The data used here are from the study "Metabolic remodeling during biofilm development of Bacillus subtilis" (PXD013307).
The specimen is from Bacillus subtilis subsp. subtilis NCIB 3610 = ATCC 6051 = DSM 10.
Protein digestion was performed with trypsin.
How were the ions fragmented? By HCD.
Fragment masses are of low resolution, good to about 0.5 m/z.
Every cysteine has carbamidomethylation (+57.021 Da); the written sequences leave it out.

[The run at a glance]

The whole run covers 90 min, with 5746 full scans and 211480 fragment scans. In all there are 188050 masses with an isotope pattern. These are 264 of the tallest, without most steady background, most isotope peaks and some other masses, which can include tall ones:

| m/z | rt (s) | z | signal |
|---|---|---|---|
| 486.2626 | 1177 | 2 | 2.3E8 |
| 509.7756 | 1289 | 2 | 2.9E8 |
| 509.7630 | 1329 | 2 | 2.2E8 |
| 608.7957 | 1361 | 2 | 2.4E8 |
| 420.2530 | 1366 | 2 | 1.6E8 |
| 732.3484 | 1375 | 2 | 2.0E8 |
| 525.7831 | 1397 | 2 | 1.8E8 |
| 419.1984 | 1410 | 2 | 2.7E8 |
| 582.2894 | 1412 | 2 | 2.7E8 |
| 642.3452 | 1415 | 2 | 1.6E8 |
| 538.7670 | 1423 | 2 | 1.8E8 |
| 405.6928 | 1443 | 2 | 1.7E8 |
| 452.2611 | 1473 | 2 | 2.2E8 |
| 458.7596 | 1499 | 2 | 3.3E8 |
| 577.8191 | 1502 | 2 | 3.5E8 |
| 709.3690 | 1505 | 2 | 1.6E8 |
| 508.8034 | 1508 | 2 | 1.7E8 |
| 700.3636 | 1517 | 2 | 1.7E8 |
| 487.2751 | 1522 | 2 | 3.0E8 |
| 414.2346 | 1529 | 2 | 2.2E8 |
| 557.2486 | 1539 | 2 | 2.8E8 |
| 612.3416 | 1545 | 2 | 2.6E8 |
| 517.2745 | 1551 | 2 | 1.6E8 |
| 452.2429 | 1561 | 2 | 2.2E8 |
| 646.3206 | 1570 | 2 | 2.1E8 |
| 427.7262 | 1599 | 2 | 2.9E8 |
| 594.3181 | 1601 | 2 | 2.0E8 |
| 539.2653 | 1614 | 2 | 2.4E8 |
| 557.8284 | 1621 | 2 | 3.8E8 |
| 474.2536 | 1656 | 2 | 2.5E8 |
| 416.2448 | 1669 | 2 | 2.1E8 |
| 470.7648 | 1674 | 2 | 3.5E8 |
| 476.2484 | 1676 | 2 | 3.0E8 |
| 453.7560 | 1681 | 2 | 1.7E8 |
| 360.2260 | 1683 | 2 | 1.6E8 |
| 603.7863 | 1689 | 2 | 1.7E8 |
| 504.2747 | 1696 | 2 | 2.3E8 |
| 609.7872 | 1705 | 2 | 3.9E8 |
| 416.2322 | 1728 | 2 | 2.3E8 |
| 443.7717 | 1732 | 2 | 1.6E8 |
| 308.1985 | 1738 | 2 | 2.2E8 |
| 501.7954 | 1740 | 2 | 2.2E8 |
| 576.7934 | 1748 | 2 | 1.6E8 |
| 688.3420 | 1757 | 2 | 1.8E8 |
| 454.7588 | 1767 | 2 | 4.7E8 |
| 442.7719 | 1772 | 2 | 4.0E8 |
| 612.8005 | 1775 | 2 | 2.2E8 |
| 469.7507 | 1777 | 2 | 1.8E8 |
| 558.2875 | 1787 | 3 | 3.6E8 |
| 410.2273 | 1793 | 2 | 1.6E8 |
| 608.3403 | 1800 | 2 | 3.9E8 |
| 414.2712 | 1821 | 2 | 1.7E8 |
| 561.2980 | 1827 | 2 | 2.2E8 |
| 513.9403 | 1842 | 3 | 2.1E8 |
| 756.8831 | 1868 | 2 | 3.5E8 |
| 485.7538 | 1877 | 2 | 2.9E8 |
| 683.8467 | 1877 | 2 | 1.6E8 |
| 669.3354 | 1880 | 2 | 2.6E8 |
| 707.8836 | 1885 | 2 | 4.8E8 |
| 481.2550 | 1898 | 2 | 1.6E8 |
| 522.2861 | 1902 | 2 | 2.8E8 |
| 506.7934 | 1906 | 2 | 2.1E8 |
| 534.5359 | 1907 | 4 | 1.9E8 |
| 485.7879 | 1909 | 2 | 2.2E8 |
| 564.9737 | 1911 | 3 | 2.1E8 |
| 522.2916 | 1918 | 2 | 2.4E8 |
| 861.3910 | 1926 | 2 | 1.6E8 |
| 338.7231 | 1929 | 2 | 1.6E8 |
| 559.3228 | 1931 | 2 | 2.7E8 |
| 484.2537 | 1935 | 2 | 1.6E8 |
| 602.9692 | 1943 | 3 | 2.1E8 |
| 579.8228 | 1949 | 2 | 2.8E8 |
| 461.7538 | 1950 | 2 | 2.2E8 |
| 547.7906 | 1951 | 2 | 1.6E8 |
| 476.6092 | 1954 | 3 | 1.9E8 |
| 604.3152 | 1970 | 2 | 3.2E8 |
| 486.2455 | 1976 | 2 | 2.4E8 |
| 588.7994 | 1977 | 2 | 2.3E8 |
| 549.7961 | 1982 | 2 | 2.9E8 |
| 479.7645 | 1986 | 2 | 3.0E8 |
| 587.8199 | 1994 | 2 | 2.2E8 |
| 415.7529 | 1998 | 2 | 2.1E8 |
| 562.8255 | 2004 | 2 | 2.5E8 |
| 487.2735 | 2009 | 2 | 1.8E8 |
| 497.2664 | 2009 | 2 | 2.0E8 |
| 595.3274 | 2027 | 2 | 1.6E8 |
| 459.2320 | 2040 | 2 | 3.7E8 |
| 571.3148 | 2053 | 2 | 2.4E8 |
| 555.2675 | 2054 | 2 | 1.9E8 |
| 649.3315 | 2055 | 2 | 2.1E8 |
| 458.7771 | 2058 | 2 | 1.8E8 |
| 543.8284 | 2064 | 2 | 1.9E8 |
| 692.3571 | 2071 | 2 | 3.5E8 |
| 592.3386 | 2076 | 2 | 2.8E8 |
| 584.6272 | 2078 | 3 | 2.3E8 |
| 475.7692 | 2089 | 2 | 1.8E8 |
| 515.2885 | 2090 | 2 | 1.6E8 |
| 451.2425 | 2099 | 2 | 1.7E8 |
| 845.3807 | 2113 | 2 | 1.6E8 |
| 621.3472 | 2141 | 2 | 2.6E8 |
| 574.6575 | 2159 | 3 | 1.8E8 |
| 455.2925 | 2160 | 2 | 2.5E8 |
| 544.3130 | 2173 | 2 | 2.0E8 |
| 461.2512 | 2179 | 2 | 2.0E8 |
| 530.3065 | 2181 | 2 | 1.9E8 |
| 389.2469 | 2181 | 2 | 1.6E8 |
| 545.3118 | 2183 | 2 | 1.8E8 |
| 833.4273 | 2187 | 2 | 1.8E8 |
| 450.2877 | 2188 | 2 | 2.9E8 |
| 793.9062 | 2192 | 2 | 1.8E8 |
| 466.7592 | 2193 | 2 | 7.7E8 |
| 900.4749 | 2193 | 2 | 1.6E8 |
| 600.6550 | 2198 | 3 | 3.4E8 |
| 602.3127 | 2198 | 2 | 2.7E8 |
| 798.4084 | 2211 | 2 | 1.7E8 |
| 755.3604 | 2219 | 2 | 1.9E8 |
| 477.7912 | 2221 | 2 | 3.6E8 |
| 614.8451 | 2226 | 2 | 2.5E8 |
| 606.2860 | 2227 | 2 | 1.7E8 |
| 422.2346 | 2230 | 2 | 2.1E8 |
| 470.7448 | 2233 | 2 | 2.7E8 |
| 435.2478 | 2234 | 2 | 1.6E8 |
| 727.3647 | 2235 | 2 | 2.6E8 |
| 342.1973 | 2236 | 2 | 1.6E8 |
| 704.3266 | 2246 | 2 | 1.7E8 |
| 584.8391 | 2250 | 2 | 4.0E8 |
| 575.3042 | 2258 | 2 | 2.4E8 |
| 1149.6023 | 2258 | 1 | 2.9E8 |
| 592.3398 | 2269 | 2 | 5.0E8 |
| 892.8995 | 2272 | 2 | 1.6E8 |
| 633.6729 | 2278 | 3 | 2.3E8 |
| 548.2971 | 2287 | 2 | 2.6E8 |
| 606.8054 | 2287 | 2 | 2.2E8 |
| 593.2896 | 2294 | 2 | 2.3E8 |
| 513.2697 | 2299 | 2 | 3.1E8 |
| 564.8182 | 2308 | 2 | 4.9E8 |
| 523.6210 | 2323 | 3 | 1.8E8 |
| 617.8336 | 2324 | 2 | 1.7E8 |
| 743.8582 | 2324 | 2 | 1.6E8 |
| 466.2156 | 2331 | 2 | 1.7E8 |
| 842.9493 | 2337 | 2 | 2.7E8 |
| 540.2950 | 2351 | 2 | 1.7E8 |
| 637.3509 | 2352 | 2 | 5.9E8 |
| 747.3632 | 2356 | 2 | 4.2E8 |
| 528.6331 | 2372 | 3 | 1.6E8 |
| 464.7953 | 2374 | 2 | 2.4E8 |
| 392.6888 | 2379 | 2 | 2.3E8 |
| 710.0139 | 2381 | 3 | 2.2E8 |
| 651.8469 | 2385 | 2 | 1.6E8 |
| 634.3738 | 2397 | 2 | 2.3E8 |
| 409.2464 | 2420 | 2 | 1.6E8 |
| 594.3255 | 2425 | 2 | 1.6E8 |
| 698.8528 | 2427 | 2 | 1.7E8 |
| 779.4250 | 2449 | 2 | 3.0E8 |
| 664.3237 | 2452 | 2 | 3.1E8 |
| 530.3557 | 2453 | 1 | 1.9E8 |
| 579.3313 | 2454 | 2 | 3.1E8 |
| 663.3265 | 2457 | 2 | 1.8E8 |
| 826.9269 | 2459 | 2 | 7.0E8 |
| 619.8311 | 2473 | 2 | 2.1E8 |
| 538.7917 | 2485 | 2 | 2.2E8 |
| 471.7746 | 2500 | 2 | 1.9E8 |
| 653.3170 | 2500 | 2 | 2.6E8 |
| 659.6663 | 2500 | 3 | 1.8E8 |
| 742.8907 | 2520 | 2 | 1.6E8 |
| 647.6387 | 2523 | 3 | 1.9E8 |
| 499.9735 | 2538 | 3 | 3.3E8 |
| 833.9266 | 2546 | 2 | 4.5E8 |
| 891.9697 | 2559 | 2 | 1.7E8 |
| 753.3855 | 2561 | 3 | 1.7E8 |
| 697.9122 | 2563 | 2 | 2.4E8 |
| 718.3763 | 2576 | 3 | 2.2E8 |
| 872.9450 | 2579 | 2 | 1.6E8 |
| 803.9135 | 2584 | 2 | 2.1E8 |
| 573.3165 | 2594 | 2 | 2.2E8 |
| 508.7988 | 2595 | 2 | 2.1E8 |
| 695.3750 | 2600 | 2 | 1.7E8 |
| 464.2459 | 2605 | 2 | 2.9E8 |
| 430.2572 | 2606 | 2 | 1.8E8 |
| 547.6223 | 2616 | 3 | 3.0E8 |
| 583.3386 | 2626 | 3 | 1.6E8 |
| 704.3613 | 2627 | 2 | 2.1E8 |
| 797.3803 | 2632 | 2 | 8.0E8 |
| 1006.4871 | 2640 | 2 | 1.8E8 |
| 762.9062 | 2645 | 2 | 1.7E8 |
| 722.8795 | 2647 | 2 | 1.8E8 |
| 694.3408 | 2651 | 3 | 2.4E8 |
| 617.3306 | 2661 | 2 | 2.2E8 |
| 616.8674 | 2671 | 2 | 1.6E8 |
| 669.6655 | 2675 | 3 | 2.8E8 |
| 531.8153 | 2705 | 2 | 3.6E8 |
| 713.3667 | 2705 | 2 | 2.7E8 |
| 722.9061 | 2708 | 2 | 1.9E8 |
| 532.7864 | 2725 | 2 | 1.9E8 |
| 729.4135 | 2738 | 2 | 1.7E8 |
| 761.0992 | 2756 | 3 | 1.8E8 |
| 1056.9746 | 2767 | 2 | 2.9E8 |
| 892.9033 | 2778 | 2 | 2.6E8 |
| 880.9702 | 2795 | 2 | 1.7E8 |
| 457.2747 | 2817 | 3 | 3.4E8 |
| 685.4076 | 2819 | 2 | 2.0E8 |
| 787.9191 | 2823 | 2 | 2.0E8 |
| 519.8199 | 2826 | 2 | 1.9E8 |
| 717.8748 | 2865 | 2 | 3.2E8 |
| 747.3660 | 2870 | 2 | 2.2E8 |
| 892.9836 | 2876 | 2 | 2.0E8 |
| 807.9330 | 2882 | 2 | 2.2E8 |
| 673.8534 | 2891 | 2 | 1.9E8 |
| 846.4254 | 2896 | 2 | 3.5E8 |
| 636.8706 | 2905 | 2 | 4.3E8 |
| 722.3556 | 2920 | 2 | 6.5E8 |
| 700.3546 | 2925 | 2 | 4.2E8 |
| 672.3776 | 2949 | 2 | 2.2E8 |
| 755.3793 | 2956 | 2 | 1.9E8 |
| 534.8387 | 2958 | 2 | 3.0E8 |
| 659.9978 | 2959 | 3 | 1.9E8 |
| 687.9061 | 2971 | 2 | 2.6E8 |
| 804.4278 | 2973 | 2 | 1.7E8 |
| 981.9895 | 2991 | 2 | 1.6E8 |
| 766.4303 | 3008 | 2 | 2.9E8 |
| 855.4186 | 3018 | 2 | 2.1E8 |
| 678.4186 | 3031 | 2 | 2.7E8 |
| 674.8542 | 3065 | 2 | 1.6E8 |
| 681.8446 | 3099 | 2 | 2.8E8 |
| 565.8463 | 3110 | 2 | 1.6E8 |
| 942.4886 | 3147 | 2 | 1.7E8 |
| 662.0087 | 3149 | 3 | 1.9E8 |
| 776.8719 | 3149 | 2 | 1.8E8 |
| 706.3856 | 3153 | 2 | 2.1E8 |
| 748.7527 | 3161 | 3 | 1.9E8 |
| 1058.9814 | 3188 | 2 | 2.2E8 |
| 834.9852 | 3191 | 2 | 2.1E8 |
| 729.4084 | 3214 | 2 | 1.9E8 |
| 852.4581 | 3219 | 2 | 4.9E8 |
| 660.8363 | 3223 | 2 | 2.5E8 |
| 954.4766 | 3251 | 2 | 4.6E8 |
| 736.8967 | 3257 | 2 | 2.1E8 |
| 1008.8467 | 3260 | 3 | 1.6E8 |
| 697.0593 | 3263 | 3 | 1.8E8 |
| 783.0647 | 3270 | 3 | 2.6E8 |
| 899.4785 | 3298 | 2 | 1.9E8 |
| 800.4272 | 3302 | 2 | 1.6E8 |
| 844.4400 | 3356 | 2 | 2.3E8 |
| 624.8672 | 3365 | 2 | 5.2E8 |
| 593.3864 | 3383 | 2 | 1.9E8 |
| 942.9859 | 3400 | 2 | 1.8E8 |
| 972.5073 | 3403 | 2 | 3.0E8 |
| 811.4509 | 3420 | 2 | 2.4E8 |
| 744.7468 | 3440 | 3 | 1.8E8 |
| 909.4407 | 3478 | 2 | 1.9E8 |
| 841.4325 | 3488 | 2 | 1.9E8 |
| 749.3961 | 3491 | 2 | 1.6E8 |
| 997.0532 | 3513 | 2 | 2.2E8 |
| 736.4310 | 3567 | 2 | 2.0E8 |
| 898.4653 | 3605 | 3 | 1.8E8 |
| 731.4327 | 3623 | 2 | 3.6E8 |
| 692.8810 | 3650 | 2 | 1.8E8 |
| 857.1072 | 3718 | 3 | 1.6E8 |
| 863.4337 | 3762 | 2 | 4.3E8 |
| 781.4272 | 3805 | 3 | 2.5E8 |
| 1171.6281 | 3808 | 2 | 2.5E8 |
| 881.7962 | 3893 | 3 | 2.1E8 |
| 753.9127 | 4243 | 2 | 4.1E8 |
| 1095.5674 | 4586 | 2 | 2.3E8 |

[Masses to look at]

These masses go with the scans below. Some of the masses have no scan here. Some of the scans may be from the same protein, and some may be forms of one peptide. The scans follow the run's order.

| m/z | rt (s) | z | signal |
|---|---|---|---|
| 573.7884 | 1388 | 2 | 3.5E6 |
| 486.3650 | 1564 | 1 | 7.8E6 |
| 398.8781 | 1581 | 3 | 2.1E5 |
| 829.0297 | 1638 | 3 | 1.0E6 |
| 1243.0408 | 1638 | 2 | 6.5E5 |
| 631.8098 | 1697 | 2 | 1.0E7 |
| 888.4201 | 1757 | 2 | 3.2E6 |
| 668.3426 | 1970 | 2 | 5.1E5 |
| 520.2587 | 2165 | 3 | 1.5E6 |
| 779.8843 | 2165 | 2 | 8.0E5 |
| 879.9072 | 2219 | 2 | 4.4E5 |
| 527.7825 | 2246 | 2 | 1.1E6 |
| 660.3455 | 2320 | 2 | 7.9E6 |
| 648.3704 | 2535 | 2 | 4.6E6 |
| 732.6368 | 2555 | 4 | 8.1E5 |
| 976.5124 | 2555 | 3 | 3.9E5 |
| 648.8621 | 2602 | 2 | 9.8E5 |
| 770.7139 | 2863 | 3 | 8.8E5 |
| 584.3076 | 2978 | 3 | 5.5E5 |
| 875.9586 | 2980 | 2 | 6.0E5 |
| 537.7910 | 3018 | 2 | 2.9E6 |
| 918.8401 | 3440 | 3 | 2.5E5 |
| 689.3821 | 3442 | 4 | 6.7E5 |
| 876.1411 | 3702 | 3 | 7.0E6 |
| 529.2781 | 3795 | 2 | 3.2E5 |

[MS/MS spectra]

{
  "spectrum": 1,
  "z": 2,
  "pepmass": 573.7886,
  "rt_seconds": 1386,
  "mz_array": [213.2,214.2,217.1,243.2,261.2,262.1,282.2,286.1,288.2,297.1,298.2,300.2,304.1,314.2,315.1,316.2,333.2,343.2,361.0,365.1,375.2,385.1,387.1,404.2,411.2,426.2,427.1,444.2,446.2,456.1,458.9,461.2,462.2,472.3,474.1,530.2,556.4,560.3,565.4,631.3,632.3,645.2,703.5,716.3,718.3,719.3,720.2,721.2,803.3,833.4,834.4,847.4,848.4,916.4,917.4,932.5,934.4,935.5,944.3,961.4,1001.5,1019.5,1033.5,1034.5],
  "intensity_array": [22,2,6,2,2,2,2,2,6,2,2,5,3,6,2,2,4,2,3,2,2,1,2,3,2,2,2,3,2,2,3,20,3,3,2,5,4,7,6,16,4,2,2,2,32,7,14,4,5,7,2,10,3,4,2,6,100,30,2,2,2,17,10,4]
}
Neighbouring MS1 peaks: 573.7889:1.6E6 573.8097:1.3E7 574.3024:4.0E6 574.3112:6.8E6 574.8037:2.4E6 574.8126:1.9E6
Labelled peaks:
262.1 → y2 +SR
375.2 → y3 +L
560.3 → y5 +GQ
720.2 → y6 +C
833.4 → y7 +L
961.4 → y8 +Q
314.2 → b3 +ANQ
297.1 → b3-NH3
286.1 → a3
721.2 → y6 isotope
834.4 → y7 isotope
Leading candidate: ANQLCGQLSR
Chance of being right: 90%
Competing matches: -
Protein: SkfA peptide export ATP-binding protein SkfE (skfE, O31427)

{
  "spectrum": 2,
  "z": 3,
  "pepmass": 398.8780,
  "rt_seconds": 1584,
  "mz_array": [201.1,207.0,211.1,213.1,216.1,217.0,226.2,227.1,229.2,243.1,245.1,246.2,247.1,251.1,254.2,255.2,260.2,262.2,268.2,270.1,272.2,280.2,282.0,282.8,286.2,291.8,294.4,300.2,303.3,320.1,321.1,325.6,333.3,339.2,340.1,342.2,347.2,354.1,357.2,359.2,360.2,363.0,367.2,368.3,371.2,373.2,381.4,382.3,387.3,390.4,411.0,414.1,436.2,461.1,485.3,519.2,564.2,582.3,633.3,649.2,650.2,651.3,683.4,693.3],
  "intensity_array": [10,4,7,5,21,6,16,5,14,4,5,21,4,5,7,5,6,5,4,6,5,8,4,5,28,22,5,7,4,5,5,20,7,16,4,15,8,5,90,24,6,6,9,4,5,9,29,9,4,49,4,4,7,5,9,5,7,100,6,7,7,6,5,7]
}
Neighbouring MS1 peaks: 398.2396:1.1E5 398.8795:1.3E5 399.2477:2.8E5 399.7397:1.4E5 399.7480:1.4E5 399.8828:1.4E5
Labelled peaks:
262.2 → y2 +DK
359.2 → y3 +P
325.6 → y5 2+ +YK
342.2 → y3-NH3
357.2 → b3-H2O
246.2 → a2
347.2 → a3
360.2 → y3 isotope
Leading candidate: CLTGLYKPDK
Chance of being right: 99%
Competing matches: -
Protein: SkfA peptide export ATP-binding protein SkfE (skfE, O31427)

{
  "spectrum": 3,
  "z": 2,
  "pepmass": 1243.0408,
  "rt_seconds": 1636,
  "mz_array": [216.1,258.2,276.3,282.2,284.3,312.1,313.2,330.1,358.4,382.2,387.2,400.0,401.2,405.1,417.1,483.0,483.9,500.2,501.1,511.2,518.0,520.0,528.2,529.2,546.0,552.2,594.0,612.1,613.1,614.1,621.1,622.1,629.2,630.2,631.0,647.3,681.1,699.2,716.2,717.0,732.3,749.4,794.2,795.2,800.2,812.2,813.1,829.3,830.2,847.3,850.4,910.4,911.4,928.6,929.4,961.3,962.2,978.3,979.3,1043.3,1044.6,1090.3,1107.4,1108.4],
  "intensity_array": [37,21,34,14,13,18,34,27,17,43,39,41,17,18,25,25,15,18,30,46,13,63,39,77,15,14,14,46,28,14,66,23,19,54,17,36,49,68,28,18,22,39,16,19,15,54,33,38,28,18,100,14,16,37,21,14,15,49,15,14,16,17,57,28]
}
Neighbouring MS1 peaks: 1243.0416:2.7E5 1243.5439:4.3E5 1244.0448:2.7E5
Labelled peaks:
276.3 → y2 +EK
405.1 → y3 +E
520.0 → y4 +D
621.1 → y5 +T
749.4 → y6 +Q
850.4 → y7 +T
978.3 → y8 +Q
1107.4 → y9 +E
216.1 → b2 +QS
330.1 → b3 +N
417.1 → b4 +S
546.0 → b5 +E
647.3 → b6 +T
847.3 → b8 +SL
732.3 → y6-NH3
312.1 → b3-H2O
528.2 → b5-H2O
529.2 → b5-NH3
629.2 → b6-H2O
630.2 → b6-NH3
716.2 → b7-H2O
829.3 → b8-H2O
928.6 → b9-H2O
1043.3 → b10-H2O
1044.6 → b10-NH3
961.3 → y8-NH3 or y17-H2O 2+
622.1 → y5 isotope
631.0 → b6-NH3 isotope
979.3 → y8 isotope
1108.4 → y9 isotope
Leading candidate: QSNSETSLVDTSEEQTQTDEEK
Chance of being right: 99%
Competing matches: -
Protein: ESX secretion system protein YukC (yukC, P71070)

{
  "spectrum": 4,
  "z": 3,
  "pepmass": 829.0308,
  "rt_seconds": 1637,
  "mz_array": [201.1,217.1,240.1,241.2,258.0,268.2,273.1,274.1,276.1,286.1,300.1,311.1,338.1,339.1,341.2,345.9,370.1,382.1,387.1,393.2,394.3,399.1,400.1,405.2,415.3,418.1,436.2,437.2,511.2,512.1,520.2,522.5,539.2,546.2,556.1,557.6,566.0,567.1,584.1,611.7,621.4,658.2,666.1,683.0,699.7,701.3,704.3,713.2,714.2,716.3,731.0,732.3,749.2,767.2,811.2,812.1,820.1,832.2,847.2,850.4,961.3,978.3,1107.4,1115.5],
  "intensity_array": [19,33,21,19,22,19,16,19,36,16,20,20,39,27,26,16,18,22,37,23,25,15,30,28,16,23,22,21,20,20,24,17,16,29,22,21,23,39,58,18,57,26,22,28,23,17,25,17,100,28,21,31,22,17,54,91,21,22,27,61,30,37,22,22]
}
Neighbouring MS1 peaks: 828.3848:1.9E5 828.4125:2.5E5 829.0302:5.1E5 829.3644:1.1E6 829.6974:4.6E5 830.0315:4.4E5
The same neutral mass as scan 3, at another charge and at about the same time. Recurring here: scan 3's y2, y3, y4, y5, y6, y7, y8 and y9.
Labelled peaks:
276.1 → y2 +EK
405.2 → y3 +E
520.2 → y4 +D
621.4 → y5 +T
311.1 → y5 2+
749.2 → y6 +Q
850.4 → y7 +T
978.3 → y8 +Q
1107.4 → y9 +E
820.1 → y14 2+
546.2 → b5
387.1 → y3-H2O
732.3 → y6-NH3
399.1 → b4-H2O
400.1 → b4-NH3
716.3 → b7-H2O
961.3 → y8-NH3 or y17-H2O 2+
Leading candidate: QSNSETSLVDTSEEQTQTDEEK
Chance of being right: 99%
Competing matches: -
Protein: ESX secretion system protein YukC (yukC, P71070)

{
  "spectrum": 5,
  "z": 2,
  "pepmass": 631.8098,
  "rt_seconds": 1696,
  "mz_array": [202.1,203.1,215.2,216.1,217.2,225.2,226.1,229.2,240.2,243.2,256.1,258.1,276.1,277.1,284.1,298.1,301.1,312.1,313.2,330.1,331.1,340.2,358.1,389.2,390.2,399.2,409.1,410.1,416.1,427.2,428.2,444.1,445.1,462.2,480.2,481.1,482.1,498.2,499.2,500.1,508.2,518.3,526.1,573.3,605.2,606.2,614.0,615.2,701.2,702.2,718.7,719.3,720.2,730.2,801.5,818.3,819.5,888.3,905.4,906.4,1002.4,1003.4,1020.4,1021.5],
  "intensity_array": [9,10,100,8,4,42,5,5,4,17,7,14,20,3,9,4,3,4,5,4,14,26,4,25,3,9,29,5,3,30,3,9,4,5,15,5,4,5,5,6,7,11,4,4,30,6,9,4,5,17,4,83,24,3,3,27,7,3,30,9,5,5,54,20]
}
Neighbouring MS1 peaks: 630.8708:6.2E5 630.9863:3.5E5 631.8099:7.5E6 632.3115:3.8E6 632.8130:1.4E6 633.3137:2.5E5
Labelled peaks:
276.1 → y2 +EK
389.2 → y3 +L
518.3 → y4 +E
605.2 → y5 +S
719.3 → y6 +N
818.3 → y7 +V
905.4 → y8 +S
1020.4 → y9 +D
243.2 → b2 +EL
358.1 → b3 +D
445.1 → b4 +S
258.1 → y2-H2O
500.1 → y4-H2O
702.2 → y6-NH3
888.3 → y8-NH3
444.1 → y8-H2O 2+
1002.4 → y9-H2O
1003.4 → y9-NH3
225.2 → b2-H2O
340.2 → b3-H2O
427.2 → b4-H2O
526.1 → b5-H2O
215.2 → a2
330.1 → a3
390.2 → y3 isotope
428.2 → b4-H2O isotope
606.2 → y5 isotope
720.2 → y6 isotope
819.5 → y7 isotope
906.4 → y8 isotope
1021.5 → y9 isotope
Leading candidate: ELDSVNSELEK
Chance of being right: 99%
Competing matches: -
Protein: ESX secretion system protein YukC (yukC, P71070)

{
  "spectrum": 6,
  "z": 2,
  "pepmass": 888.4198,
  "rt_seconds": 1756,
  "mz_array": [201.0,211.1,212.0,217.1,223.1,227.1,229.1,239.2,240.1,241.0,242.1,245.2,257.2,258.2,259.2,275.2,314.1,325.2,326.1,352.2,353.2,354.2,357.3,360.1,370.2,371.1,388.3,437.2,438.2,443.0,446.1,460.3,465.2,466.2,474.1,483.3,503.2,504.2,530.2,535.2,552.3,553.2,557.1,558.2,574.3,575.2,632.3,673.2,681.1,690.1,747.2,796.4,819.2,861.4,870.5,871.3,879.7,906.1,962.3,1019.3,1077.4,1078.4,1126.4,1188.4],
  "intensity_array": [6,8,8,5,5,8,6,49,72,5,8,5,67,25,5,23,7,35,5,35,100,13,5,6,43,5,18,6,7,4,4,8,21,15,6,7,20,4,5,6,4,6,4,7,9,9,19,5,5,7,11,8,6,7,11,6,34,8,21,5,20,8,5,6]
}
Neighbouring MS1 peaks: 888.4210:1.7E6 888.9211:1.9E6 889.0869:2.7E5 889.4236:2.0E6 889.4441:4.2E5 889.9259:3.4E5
Labelled peaks:
275.2 → y2 +QK
388.3 → y3 +I
503.2 → y4 +D
632.3 → y5 +E
747.2 → y6 +D
861.4 → y7 +N
962.3 → y8 +T
1077.4 → y9 +D
370.2 → b3 +QQL
483.3 → b4 +L
1188.4 → y10-H2O
239.2 → b2-H2O
240.1 → b2-NH3
352.2 → b3-H2O
353.2 → b3-NH3
465.2 → b4-H2O
552.3 → b5-H2O
553.2 → b5-NH3
796.4 → b7-H2O
1126.4 → b10-H2O
229.1 → a2
257.2 → b2 or y2-H2O
879.7 → prec-H2O 2+
354.2 → b3-NH3 isotope
504.2 → y4 isotope
1078.4 → y9 isotope
Leading candidate: QQLLSEDTNDEDIQK
Chance of being right: 99%
Competing matches: -
Protein: ESX secretion system protein YukC (yukC, P71070)

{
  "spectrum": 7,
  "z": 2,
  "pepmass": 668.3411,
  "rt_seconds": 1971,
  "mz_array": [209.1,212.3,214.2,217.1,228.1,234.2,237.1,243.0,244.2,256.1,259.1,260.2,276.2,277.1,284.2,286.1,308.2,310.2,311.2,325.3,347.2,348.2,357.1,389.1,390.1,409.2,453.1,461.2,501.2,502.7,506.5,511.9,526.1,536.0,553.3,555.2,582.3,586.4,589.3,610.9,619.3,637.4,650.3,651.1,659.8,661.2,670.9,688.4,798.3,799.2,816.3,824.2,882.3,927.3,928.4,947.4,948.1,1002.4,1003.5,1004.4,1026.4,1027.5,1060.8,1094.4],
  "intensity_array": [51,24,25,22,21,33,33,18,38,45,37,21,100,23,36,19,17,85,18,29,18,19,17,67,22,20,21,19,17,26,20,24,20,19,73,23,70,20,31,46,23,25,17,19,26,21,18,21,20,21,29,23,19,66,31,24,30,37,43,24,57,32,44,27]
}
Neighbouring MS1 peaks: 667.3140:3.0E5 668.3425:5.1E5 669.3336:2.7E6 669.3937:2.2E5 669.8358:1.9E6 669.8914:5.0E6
Labelled peaks:
234.2 → y2 +SK
347.2 → y3 +L
461.2 → y4 +N
589.3 → y5 +Q
688.4 → y6 +V
816.3 → y7 +Q
947.4 → y8 +M
1060.8 → y9 +L
276.2 → b2 +M[Oxidation]Q
389.1 → b3 +L
217.1 → y2-NH3
259.1 → b2-NH3
390.1 → b3 isotope
Leading candidate: M[Oxidation]QLMQVQNLSK
Chance of being right: 99%
Competing matches: -
Protein: SkfA peptide export ATP-binding protein SkfE (skfE, O31427)

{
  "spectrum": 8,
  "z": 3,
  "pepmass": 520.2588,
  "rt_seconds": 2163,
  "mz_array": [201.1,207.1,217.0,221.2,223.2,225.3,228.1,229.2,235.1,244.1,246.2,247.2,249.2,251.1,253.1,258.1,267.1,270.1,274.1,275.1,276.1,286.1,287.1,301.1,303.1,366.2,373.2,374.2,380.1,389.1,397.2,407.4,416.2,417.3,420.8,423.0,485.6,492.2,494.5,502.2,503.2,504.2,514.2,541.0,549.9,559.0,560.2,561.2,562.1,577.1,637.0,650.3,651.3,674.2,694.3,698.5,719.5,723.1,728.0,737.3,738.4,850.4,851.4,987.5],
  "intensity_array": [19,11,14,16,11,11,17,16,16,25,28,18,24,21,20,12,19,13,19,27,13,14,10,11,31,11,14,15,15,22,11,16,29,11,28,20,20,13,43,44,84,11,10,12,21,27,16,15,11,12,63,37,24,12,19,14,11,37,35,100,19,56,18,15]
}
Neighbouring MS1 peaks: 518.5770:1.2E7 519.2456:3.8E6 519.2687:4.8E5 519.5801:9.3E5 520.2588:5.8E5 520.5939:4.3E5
Labelled peaks:
303.1 → y2 +QR
416.2 → y3 +I
503.2 → y4 +S
650.3 → y5 +F
737.3 → y6 +S
850.4 → y7 +L
987.5 → y8 +H
494.5 → y8 2+
559.0 → y9 2+ +E
637.0 → y11 2+ +GV
694.3 → y12 2+ +D
723.1 → y13 2+ +G
514.2 → prec-H2O 3+
417.3 → y3 isotope
504.2 → y4 isotope
738.4 → y6 isotope
851.4 → y7 isotope
Leading candidate: NGDGVEHLSFSIQR
Chance of being right: 99%
Competing matches: -
Protein: SkfA peptide export ATP-binding protein SkfE (skfE, O31427)

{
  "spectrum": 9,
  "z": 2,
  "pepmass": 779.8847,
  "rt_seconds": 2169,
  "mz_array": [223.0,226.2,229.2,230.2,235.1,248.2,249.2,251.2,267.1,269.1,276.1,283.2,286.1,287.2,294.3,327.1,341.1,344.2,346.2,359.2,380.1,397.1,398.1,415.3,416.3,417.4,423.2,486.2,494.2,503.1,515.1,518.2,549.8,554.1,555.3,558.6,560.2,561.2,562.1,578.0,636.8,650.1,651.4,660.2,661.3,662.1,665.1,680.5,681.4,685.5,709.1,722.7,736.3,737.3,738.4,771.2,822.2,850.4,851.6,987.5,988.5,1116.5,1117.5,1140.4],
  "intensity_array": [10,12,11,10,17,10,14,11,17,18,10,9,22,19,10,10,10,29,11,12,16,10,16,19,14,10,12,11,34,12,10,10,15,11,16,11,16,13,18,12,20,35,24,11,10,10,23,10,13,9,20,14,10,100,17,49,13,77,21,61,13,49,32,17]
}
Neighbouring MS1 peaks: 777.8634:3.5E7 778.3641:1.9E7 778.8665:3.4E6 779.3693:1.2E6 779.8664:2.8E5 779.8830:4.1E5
Same neutral mass as scan 8, at another charge and at about the same time. The peaks in common include that scan's y4, y5, y6, y7, y8, y8 2+ and y11 2+.
Labelled peaks:
503.1 → y4
650.1 → y5 +F
737.3 → y6 +S
850.4 → y7 +L
987.5 → y8 +H
494.2 → y8 2+
1116.5 → y9 +E
636.8 → y11 2+ +GV
344.2 → b4
709.1 → b7 +VEH
822.2 → b8 +L
286.1 → y2-NH3
398.1 → y3-H2O
486.2 → y4-NH3
269.1 → b3-H2O
327.1 → b4-NH3
554.1 → b6-H2O
771.2 → prec-H2O 2+
738.4 → y6 isotope
988.5 → y8 isotope
1117.5 → y9 isotope
Leading candidate: NGDGVEHLSFSIQR
Chance of being right: 99%
Competing matches: -
Protein: SkfA peptide export ATP-binding protein SkfE (skfE, O31427)

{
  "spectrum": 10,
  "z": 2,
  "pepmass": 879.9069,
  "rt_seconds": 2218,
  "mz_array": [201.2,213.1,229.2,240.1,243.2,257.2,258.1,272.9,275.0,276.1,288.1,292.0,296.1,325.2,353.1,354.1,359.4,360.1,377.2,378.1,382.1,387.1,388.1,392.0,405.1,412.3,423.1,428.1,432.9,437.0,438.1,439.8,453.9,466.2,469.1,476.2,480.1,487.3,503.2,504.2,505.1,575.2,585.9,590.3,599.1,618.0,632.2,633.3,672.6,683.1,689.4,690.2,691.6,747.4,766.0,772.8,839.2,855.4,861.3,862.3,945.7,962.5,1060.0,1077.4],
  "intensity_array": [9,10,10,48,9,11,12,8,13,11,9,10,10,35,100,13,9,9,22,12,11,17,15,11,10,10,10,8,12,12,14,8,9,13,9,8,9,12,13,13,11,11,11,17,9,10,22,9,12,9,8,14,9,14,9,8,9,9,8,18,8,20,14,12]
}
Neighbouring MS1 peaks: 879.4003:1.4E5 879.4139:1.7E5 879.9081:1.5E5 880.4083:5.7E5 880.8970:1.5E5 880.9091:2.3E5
Compared with scan 6, the neutral mass is about 17.03 Da lighter. Recurring here: that scan's y2, y4, y5, y6, y7, y8 and y9. Shifted by that mass: scan 6's b3 to 353.1, b4 to 466.2.
Labelled peaks:
275.0 → y2 +QK
503.2 → y4 +DI
632.2 → y5 +E
747.4 → y6 +D
861.3 → y7 +N
962.5 → y8 +T
1077.4 → y9 +D
240.1 → b2 +[Gln->pyro-Glu]-QQ
353.1 → b3 +L
466.2 → b4 +L
257.2 → y2-H2O
258.1 → y2-NH3
325.2 → a3
438.1 → a4
354.1 → b3 isotope
633.3 → y5 isotope
Leading candidate: [Gln->pyro-Glu]-QQLLSEDTNDEDIQK
Chance of being right: 99%
Competing matches: -
Protein: ESX secretion system protein YukC (yukC, P71070)

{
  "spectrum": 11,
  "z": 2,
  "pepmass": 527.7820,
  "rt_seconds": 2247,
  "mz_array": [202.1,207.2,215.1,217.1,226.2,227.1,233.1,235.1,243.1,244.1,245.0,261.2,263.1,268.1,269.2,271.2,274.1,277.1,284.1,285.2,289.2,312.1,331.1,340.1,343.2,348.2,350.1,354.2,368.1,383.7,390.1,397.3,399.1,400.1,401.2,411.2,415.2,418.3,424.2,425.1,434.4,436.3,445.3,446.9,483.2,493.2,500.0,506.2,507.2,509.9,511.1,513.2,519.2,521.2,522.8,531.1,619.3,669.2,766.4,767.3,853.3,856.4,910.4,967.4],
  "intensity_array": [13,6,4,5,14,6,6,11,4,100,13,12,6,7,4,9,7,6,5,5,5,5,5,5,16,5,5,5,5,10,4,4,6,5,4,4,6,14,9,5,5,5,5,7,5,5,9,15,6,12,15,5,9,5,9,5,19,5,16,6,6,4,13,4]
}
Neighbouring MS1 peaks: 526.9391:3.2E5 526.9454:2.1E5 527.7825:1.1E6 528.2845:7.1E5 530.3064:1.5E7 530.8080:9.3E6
Labelled peaks: nothing assigned
Leading candidate: unidentified

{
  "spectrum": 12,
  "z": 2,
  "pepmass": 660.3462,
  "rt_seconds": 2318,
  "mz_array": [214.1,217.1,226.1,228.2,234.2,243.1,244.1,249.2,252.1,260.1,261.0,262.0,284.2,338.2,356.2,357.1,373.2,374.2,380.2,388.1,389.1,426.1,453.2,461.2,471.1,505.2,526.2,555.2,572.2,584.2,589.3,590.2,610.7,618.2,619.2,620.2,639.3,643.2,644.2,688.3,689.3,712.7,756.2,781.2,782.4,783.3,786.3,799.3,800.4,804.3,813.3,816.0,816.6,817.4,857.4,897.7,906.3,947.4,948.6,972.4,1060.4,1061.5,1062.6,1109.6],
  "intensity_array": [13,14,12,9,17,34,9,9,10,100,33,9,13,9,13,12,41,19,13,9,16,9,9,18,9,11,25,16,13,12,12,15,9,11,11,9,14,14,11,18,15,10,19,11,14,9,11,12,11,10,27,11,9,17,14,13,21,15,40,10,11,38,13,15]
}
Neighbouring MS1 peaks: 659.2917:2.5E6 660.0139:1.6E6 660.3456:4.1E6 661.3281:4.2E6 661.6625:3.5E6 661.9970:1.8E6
Relative to scan 7, the neutral mass is about 15.99 Da lighter. The peaks in common include that scan's y2, y4, y5, y6, y7, y8 and y9. Shifted by that mass: that scan's b2 to 260.1, b3 to 373.2.
Labelled peaks:
234.2 → y2 +SK
461.2 → y4 +NL
589.3 → y5 +Q
688.3 → y6 +V
816.6 → y7 +Q
947.4 → y8 +M
1060.4 → y9 +L
260.1 → b2 +MQ
373.2 → b3 +L
217.1 → y2-NH3
243.1 → b2-NH3
356.2 → b3-NH3
Leading candidate: MQLMQVQNLSK
Chance of being right: 99%
Competing matches: -
Protein: SkfA peptide export ATP-binding protein SkfE (skfE, O31427)

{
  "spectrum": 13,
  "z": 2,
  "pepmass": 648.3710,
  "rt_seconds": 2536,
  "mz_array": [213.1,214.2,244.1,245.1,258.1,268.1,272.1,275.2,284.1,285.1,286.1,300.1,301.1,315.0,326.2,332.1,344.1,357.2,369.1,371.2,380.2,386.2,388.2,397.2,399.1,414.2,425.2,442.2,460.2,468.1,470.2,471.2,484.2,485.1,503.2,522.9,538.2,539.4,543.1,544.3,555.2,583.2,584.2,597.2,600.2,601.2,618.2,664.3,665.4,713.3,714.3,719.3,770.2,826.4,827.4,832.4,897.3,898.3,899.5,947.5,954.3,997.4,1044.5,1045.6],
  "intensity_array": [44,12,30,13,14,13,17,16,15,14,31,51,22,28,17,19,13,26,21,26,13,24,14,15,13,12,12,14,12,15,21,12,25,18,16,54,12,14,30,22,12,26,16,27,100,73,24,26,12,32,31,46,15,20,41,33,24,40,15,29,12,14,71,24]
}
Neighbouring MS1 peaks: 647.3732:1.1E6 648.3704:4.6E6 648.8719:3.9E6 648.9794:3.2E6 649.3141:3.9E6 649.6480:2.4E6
Labelled peaks:
275.2 → y3 +AGK
332.1 → y4 +G
543.1 → y6 +PN
600.2 → y7 +G
713.3 → y8 +L
357.2 → y8 2+
826.4 → y9 +L
897.3 → y10 +A
300.1 → b3 +GEI
399.1 → b4 +V
470.2 → b5 +A
583.2 → b6 +L
832.4 → b9-H2O
947.5 → b10-NH3
272.1 → a3
371.2 → a4
442.2 → a5
555.2 → a6 or y12 2+
Leading candidate: GEIVALLGPNGAGK
Chance of being right: 99%
Competing matches: -
Protein: SkfA peptide export ATP-binding protein SkfE (skfE, O31427)

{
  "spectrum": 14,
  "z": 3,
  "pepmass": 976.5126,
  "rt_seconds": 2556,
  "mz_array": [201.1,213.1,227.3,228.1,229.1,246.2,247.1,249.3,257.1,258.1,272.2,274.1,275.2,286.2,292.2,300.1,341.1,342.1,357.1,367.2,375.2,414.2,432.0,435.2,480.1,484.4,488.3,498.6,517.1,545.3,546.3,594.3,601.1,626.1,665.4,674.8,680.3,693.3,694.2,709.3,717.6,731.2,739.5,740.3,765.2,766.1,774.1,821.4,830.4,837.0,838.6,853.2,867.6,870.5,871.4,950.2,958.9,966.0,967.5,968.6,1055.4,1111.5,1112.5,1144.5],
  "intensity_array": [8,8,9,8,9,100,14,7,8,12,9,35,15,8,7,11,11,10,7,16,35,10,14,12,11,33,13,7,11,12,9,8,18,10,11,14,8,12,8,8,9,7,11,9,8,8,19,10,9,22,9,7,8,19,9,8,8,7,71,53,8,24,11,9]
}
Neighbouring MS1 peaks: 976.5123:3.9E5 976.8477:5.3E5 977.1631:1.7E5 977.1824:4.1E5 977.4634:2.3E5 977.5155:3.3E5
Labelled peaks:
488.3 → y4
870.5 → y8
967.5 → y9 +P
484.4 → y9 2+
1111.5 → y11 +GS
274.1 → b2 +CL
375.2 → b3 +T
432.0 → b4 +G
545.3 → b5 +L
674.8 → b12 2+
731.2 → b13 2+ +I
258.1 → y2-NH3
414.2 → b4-H2O
246.2 → a2
680.3 → a6
871.4 → y8 isotope
968.6 → y9 isotope
1112.5 → y11 isotope
Leading candidate: CLTGLYKPDKGDILIEGSPPGDINVQK
Chance of being right: 90%
Competing matches: -
Protein: SkfA peptide export ATP-binding protein SkfE (skfE, O31427)

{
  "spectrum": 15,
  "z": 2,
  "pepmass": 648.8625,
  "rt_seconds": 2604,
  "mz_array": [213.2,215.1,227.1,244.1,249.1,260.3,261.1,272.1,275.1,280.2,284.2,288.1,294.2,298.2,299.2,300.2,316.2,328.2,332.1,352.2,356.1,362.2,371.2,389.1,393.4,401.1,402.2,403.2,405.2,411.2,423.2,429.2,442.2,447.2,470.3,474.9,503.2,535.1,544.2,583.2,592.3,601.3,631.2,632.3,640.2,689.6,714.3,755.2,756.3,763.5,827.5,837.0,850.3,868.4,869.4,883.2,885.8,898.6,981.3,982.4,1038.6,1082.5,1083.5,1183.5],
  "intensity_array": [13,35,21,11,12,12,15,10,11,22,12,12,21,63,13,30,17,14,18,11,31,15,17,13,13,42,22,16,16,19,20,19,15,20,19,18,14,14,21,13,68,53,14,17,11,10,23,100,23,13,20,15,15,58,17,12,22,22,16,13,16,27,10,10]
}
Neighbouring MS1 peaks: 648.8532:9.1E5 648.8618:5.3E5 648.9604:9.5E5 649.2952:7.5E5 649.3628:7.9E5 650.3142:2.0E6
Relative to scan 13, this peptide measures about 0.98 Da heavier. The peaks in common include that scan's b3, b5, b6, y3 and y4.
Labelled peaks:
275.1 → y3 +AGK
332.1 → y4 +G
447.2 → y5 +N[Deamidated]
544.2 → y6 +P
601.3 → y7 +G
714.3 → y8 +L
827.5 → y9 +L
898.6 → y10 +A
300.2 → b3 +GEI
470.3 → b5 +VA
583.2 → b6 +L
429.2 → y5-H2O
272.1 → a3
371.2 → a4
Leading candidate: GEIVALLGPN[Deamidated]GAGK
Chance of being right: 95%
Competing matches: -
Protein: SkfA peptide export ATP-binding protein SkfE (skfE, O31427)

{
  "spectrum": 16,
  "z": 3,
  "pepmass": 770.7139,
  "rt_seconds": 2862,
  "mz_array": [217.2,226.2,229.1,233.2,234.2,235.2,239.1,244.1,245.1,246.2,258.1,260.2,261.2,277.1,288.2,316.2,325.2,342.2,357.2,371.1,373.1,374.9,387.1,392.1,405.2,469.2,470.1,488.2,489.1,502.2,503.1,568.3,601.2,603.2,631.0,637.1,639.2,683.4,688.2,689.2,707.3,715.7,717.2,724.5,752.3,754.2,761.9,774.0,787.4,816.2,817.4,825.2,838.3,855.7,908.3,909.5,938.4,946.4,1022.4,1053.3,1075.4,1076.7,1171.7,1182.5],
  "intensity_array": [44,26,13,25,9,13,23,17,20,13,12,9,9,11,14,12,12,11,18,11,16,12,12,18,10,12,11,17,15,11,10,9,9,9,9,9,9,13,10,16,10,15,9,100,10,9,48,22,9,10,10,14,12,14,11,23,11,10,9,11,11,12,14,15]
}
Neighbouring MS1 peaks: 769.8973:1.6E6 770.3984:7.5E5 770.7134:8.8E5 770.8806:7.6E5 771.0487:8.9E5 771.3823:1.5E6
Labelled peaks:
689.2 → y5
817.4 → y6 +Q
946.4 → y7 +E
1075.4 → y8 +E
724.5 → y11 2+ +PQF
774.0 → y12 2+ +V
855.7 → y13 2+ +Y
373.1 → b3 +LMQ
488.2 → b4 +D
601.2 → b5 +L
217.2 → a2
245.1 → b2 or y3 2+
Leading candidate: LMQDLYVPQFEEQAEWRK
Chance of being right: 99%
Competing matches: -
Protein: SkfA peptide export ATP-binding protein SkfE (skfE, O31427)

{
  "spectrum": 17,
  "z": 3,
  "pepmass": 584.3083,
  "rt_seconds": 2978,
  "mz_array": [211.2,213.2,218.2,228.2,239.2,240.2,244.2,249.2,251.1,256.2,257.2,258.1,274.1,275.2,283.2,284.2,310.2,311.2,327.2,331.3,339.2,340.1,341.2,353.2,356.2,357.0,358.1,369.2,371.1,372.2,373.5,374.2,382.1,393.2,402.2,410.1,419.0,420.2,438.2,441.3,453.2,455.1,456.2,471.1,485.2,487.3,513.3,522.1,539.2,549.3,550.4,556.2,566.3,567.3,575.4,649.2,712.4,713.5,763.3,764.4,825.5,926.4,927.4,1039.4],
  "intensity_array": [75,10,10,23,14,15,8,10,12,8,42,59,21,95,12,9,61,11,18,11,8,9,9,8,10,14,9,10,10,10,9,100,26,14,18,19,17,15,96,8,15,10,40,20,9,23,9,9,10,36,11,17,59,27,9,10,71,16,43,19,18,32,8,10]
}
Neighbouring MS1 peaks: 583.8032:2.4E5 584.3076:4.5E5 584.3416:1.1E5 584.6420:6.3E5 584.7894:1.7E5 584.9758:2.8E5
Labelled peaks:
218.2 → y2 +AK
331.3 → y3 +L
402.2 → y4 +A
549.3 → y5 +F
275.2 → y5 2+
712.4 → y6 +Y
825.5 → y7 +I
763.3 → b6
382.1 → b6 2+
926.4 → b7 +Y
1039.4 → b8 +I
353.2 → b3-H2O
550.4 → y5 isotope
713.5 → y6 isotope
764.4 → b6 isotope
927.4 → b7 isotope
Leading candidate: KLEYNDYIYFALAK
Chance of being right: 99%
Competing matches: -
Protein: ESX secretion system protein YukC (yukC, P71070)

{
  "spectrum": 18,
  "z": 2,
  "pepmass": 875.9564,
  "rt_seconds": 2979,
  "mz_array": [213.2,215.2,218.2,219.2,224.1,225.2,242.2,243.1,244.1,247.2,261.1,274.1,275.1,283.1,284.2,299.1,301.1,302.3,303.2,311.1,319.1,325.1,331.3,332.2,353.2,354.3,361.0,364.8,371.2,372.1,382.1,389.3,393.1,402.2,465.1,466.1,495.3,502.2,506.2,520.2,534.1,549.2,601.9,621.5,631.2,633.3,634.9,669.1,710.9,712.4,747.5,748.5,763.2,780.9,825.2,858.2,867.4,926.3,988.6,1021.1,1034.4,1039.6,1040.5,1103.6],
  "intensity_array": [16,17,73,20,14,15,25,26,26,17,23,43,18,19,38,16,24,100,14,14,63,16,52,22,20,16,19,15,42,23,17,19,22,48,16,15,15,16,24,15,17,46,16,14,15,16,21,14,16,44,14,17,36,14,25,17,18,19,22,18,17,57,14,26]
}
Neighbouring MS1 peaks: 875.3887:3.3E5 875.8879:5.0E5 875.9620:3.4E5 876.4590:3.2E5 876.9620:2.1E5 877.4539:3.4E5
Same neutral mass as scan 17, in a different charge state and at about the same time. The peaks in common include scan 17's b6, b7, b8, y2, y3, y4, y5 and y6.
Labelled peaks:
218.2 → y2 +AK
331.3 → y3 +L
402.2 → y4 +A
549.2 → y5 +F
712.4 → y6 +Y
988.6 → y8 +YI
1103.6 → y9 +D
242.2 → b2 +KL
371.2 → b3 +E
534.1 → b4 +Y
763.2 → b6 +ND
926.3 → b7 +Y
1039.6 → b8 +I
224.1 → b2-H2O
225.2 → b2-NH3
353.2 → b3-H2O
631.2 → b5-NH3
506.2 → a4
1040.5 → b8 isotope
Leading candidate: KLEYNDYIYFALAK
Chance of being right: 99%
Competing matches: -
Protein: ESX secretion system protein YukC (yukC, P71070)

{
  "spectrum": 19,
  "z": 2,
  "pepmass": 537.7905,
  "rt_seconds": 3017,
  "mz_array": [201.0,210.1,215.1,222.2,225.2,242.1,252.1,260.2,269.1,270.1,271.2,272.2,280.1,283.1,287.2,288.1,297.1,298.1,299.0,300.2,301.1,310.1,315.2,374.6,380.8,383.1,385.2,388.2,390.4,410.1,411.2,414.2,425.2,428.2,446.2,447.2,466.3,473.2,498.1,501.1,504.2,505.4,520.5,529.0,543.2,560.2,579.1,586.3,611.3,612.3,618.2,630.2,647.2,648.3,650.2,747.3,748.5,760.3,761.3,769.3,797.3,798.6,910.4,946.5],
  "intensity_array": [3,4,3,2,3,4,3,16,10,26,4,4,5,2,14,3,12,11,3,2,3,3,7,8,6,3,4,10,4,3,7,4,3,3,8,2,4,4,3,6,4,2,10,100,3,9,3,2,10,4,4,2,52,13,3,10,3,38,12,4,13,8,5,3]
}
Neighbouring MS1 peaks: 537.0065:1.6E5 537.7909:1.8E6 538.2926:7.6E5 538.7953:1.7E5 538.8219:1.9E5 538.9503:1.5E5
Labelled peaks:
260.2 → y2 +LK
446.2 → y3 +W
560.2 → y4 +N
647.2 → y5 +S
760.3 → y6 +L
946.5 → y7 +W
315.2 → b2 +QW
242.1 → y2-H2O
543.2 → y4-NH3
630.2 → y5-NH3
297.1 → b2-H2O
410.1 → b3-H2O
411.2 → b3-NH3
498.1 → b4-NH3
611.3 → b5-H2O
797.3 → b6-H2O
910.4 → b7-H2O
287.2 → a2
529.0 → prec-H2O 2+
447.2 → y3 isotope
648.3 → y5 isotope
761.3 → y6 isotope
Leading candidate: QWLSNWLK
Chance of being right: 99%
Competing matches: -
Protein: SkfA peptide export ATP-binding protein SkfE (skfE, O31427)

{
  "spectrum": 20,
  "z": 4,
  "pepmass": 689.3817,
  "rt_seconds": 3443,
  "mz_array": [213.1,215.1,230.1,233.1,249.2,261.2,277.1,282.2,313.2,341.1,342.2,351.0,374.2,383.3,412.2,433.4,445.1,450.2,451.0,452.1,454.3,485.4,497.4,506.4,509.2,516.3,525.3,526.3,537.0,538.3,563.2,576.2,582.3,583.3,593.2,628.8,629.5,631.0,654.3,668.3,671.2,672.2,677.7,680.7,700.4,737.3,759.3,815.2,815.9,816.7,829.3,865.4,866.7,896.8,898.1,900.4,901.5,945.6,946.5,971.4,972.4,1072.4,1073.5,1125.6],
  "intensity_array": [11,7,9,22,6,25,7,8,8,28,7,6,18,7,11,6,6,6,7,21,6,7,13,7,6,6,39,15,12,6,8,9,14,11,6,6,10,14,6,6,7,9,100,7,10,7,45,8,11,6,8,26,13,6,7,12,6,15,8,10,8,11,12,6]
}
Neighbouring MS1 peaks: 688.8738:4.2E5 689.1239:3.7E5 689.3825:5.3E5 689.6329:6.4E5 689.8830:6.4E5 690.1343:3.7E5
Labelled peaks:
450.2 → y3 +QFR
563.2 → y4 +I
700.4 → y5 +H
829.3 → y6 +E
900.4 → y7 +A
971.4 → y8 +A
1072.4 → y9 +T
537.0 → y9 2+
593.2 → y10 2+ +L
628.8 → y11 2+ +A
677.7 → y12 2+ +P
452.1 → y12 3+
759.3 → y13 2+ +Y
815.9 → y14 2+ +L
945.6 → y16 2+ +PY
631.0 → y16 3+
412.2 → b4
525.3 → b5 +I
737.3 → b7 +PD
865.4 → b8 +Q
1125.6 → b10 +PY
526.3 → b5 isotope
901.5 → y7 isotope
972.4 → y8 isotope
Leading candidate: KVALIPDQPYLYPALTAAEHIQFR
Chance of being right: 99%
Competing matches: -
Protein: SkfA peptide export ATP-binding protein SkfE (skfE, O31427)

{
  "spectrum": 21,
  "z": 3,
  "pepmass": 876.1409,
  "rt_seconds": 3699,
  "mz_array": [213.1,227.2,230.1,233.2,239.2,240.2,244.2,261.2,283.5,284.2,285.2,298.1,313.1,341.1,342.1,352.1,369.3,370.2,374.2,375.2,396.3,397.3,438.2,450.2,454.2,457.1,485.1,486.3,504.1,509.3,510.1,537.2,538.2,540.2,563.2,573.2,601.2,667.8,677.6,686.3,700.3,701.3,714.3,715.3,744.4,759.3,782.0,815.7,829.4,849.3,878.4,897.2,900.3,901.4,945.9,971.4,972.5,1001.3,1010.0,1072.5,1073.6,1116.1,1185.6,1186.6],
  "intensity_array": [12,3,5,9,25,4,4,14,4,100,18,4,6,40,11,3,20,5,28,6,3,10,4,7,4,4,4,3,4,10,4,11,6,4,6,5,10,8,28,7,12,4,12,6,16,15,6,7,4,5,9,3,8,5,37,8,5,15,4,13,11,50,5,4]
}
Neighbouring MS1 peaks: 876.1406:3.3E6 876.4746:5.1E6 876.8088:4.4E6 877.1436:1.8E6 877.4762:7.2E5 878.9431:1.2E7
Against scan 20, the neutral mass is about 128.10 Da lighter. The peaks in common include scan 20's y6, y7, y8, y9, y12 2+, y13 2+, y14 2+ and y16 2+. Moved by the same mass: scan 20's b4 to 284.2 (b3 here), b5 to 397.3 (b4 here).
Labelled peaks:
450.2 → y3 +QFR
563.2 → y4 +I
700.3 → y5 +H
829.4 → y6 +E
900.3 → y7 +A
971.4 → y8 +A
1072.5 → y9 +T
1185.6 → y10 +L
677.6 → y12 2+ +PA
759.3 → y13 2+ +Y
815.7 → y14 2+ +L
897.2 → y15 2+ +Y
945.9 → y16 2+ +P
744.4 → y19 3+ +PDQ
284.2 → b3 +VAL
397.3 → b4 +I
369.3 → a4 or b7 2+
701.3 → y5 isotope
901.4 → y7 isotope
972.5 → y8 isotope
1073.6 → y9 isotope
1186.6 → y10 isotope
Leading candidate: VALIPDQPYLYPALTAAEHIQFR
Chance of being right: 98%
Competing matches: -
Protein: SkfA peptide export ATP-binding protein SkfE (skfE, O31427)

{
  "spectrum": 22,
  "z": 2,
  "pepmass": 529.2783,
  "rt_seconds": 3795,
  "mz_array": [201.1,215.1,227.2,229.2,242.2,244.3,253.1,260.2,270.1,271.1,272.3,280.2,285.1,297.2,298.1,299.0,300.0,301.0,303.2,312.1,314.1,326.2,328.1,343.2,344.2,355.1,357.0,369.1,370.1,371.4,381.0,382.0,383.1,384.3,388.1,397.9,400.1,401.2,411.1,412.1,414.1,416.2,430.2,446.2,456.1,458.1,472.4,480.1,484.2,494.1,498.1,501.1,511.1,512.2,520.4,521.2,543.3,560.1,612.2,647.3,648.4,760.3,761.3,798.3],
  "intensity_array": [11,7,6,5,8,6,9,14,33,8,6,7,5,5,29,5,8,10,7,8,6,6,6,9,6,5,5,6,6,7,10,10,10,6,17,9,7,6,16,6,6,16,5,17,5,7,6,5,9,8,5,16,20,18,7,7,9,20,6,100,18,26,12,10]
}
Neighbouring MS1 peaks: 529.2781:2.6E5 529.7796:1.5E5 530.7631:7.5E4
Relative to scan 19, this peptide measures about 17.02 Da lighter. Shared peaks include scan 19's y2, y3, y4, y5 and y6. Moved by the same mass: scan 19's b2 to 298.1.
Labelled peaks:
260.2 → y2 +LK
446.2 → y3 +W
560.1 → y4 +N
647.3 → y5 +S
760.3 → y6 +L
298.1 → b2 +[Gln->pyro-Glu]-QW
411.1 → b3 +L
498.1 → b4 +S
612.2 → b5 +N
798.3 → b6 +W
242.2 → y2-H2O
543.3 → y4-NH3
280.2 → b2-H2O
480.1 → b4-H2O
270.1 → a2
412.1 → b3 isotope
648.4 → y5 isotope
761.3 → y6 isotope
Leading candidate: [Gln->pyro-Glu]-QWLSNWLK
Chance of being right: 99%
Competing matches: -
Protein: SkfA peptide export ATP-binding protein SkfE (skfE, O31427)

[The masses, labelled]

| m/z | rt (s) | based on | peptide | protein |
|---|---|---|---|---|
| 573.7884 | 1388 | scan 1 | ANQLCGQLSR | skfE |
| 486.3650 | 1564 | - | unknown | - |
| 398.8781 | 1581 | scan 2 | CLTGLYKPDK | skfE |
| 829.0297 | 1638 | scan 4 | QSNSETSLVDTSEEQTQTDEEK | yukC |
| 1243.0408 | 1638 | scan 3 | QSNSETSLVDTSEEQTQTDEEK | yukC |
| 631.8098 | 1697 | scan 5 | ELDSVNSELEK | yukC |
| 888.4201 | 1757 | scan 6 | QQLLSEDTNDEDIQK | yukC |
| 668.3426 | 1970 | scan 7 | M[Oxidation]QLMQVQNLSK | skfE |
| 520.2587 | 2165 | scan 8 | NGDGVEHLSFSIQR | skfE |
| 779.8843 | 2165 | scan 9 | NGDGVEHLSFSIQR | skfE |
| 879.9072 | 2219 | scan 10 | [Gln->pyro-Glu]-QQLLSEDTNDEDIQK | yukC |
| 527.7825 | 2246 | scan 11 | unknown | - |
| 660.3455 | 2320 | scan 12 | MQLMQVQNLSK | skfE |
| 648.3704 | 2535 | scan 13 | GEIVALLGPNGAGK | skfE |
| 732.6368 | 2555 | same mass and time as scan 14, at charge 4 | CLTGLYKPDKGDILIEGSPPGDINVQK | skfE |
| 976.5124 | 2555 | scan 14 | CLTGLYKPDKGDILIEGSPPGDINVQK | skfE |
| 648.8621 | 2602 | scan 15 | GEIVALLGPN[Deamidated]GAGK | skfE |
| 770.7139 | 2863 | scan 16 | LMQDLYVPQFEEQAEWRK | skfE |
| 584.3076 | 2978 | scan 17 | KLEYNDYIYFALAK | yukC |
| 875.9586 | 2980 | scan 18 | KLEYNDYIYFALAK | yukC |
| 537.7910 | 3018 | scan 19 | QWLSNWLK | skfE |
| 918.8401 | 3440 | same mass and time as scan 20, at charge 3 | KVALIPDQPYLYPALTAAEHIQFR | skfE |
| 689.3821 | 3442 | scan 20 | KVALIPDQPYLYPALTAAEHIQFR | skfE |
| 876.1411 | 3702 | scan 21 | VALIPDQPYLYPALTAAEHIQFR | skfE |
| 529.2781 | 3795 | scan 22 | [Gln->pyro-Glu]-QWLSNWLK | skfE |

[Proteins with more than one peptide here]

- Scans 1, 2, 7, 8, 9, 12, 13, 14, 15, 16, 19, 20, 21 and 22: 10 peptides of SkfA peptide export ATP-binding protein SkfE (skfE, O31427). These scans cover residues 1-11, 15-42, 48-98, 126-135, 169-176 and 210-227 of its 239 residues.
- Scans 3, 4, 5, 6, 10, 17 and 18: 4 peptides of ESX secretion system protein YukC (yukC, P71070). These scans cover residues 337-350, 353-378 and 388-409 of its 451 residues.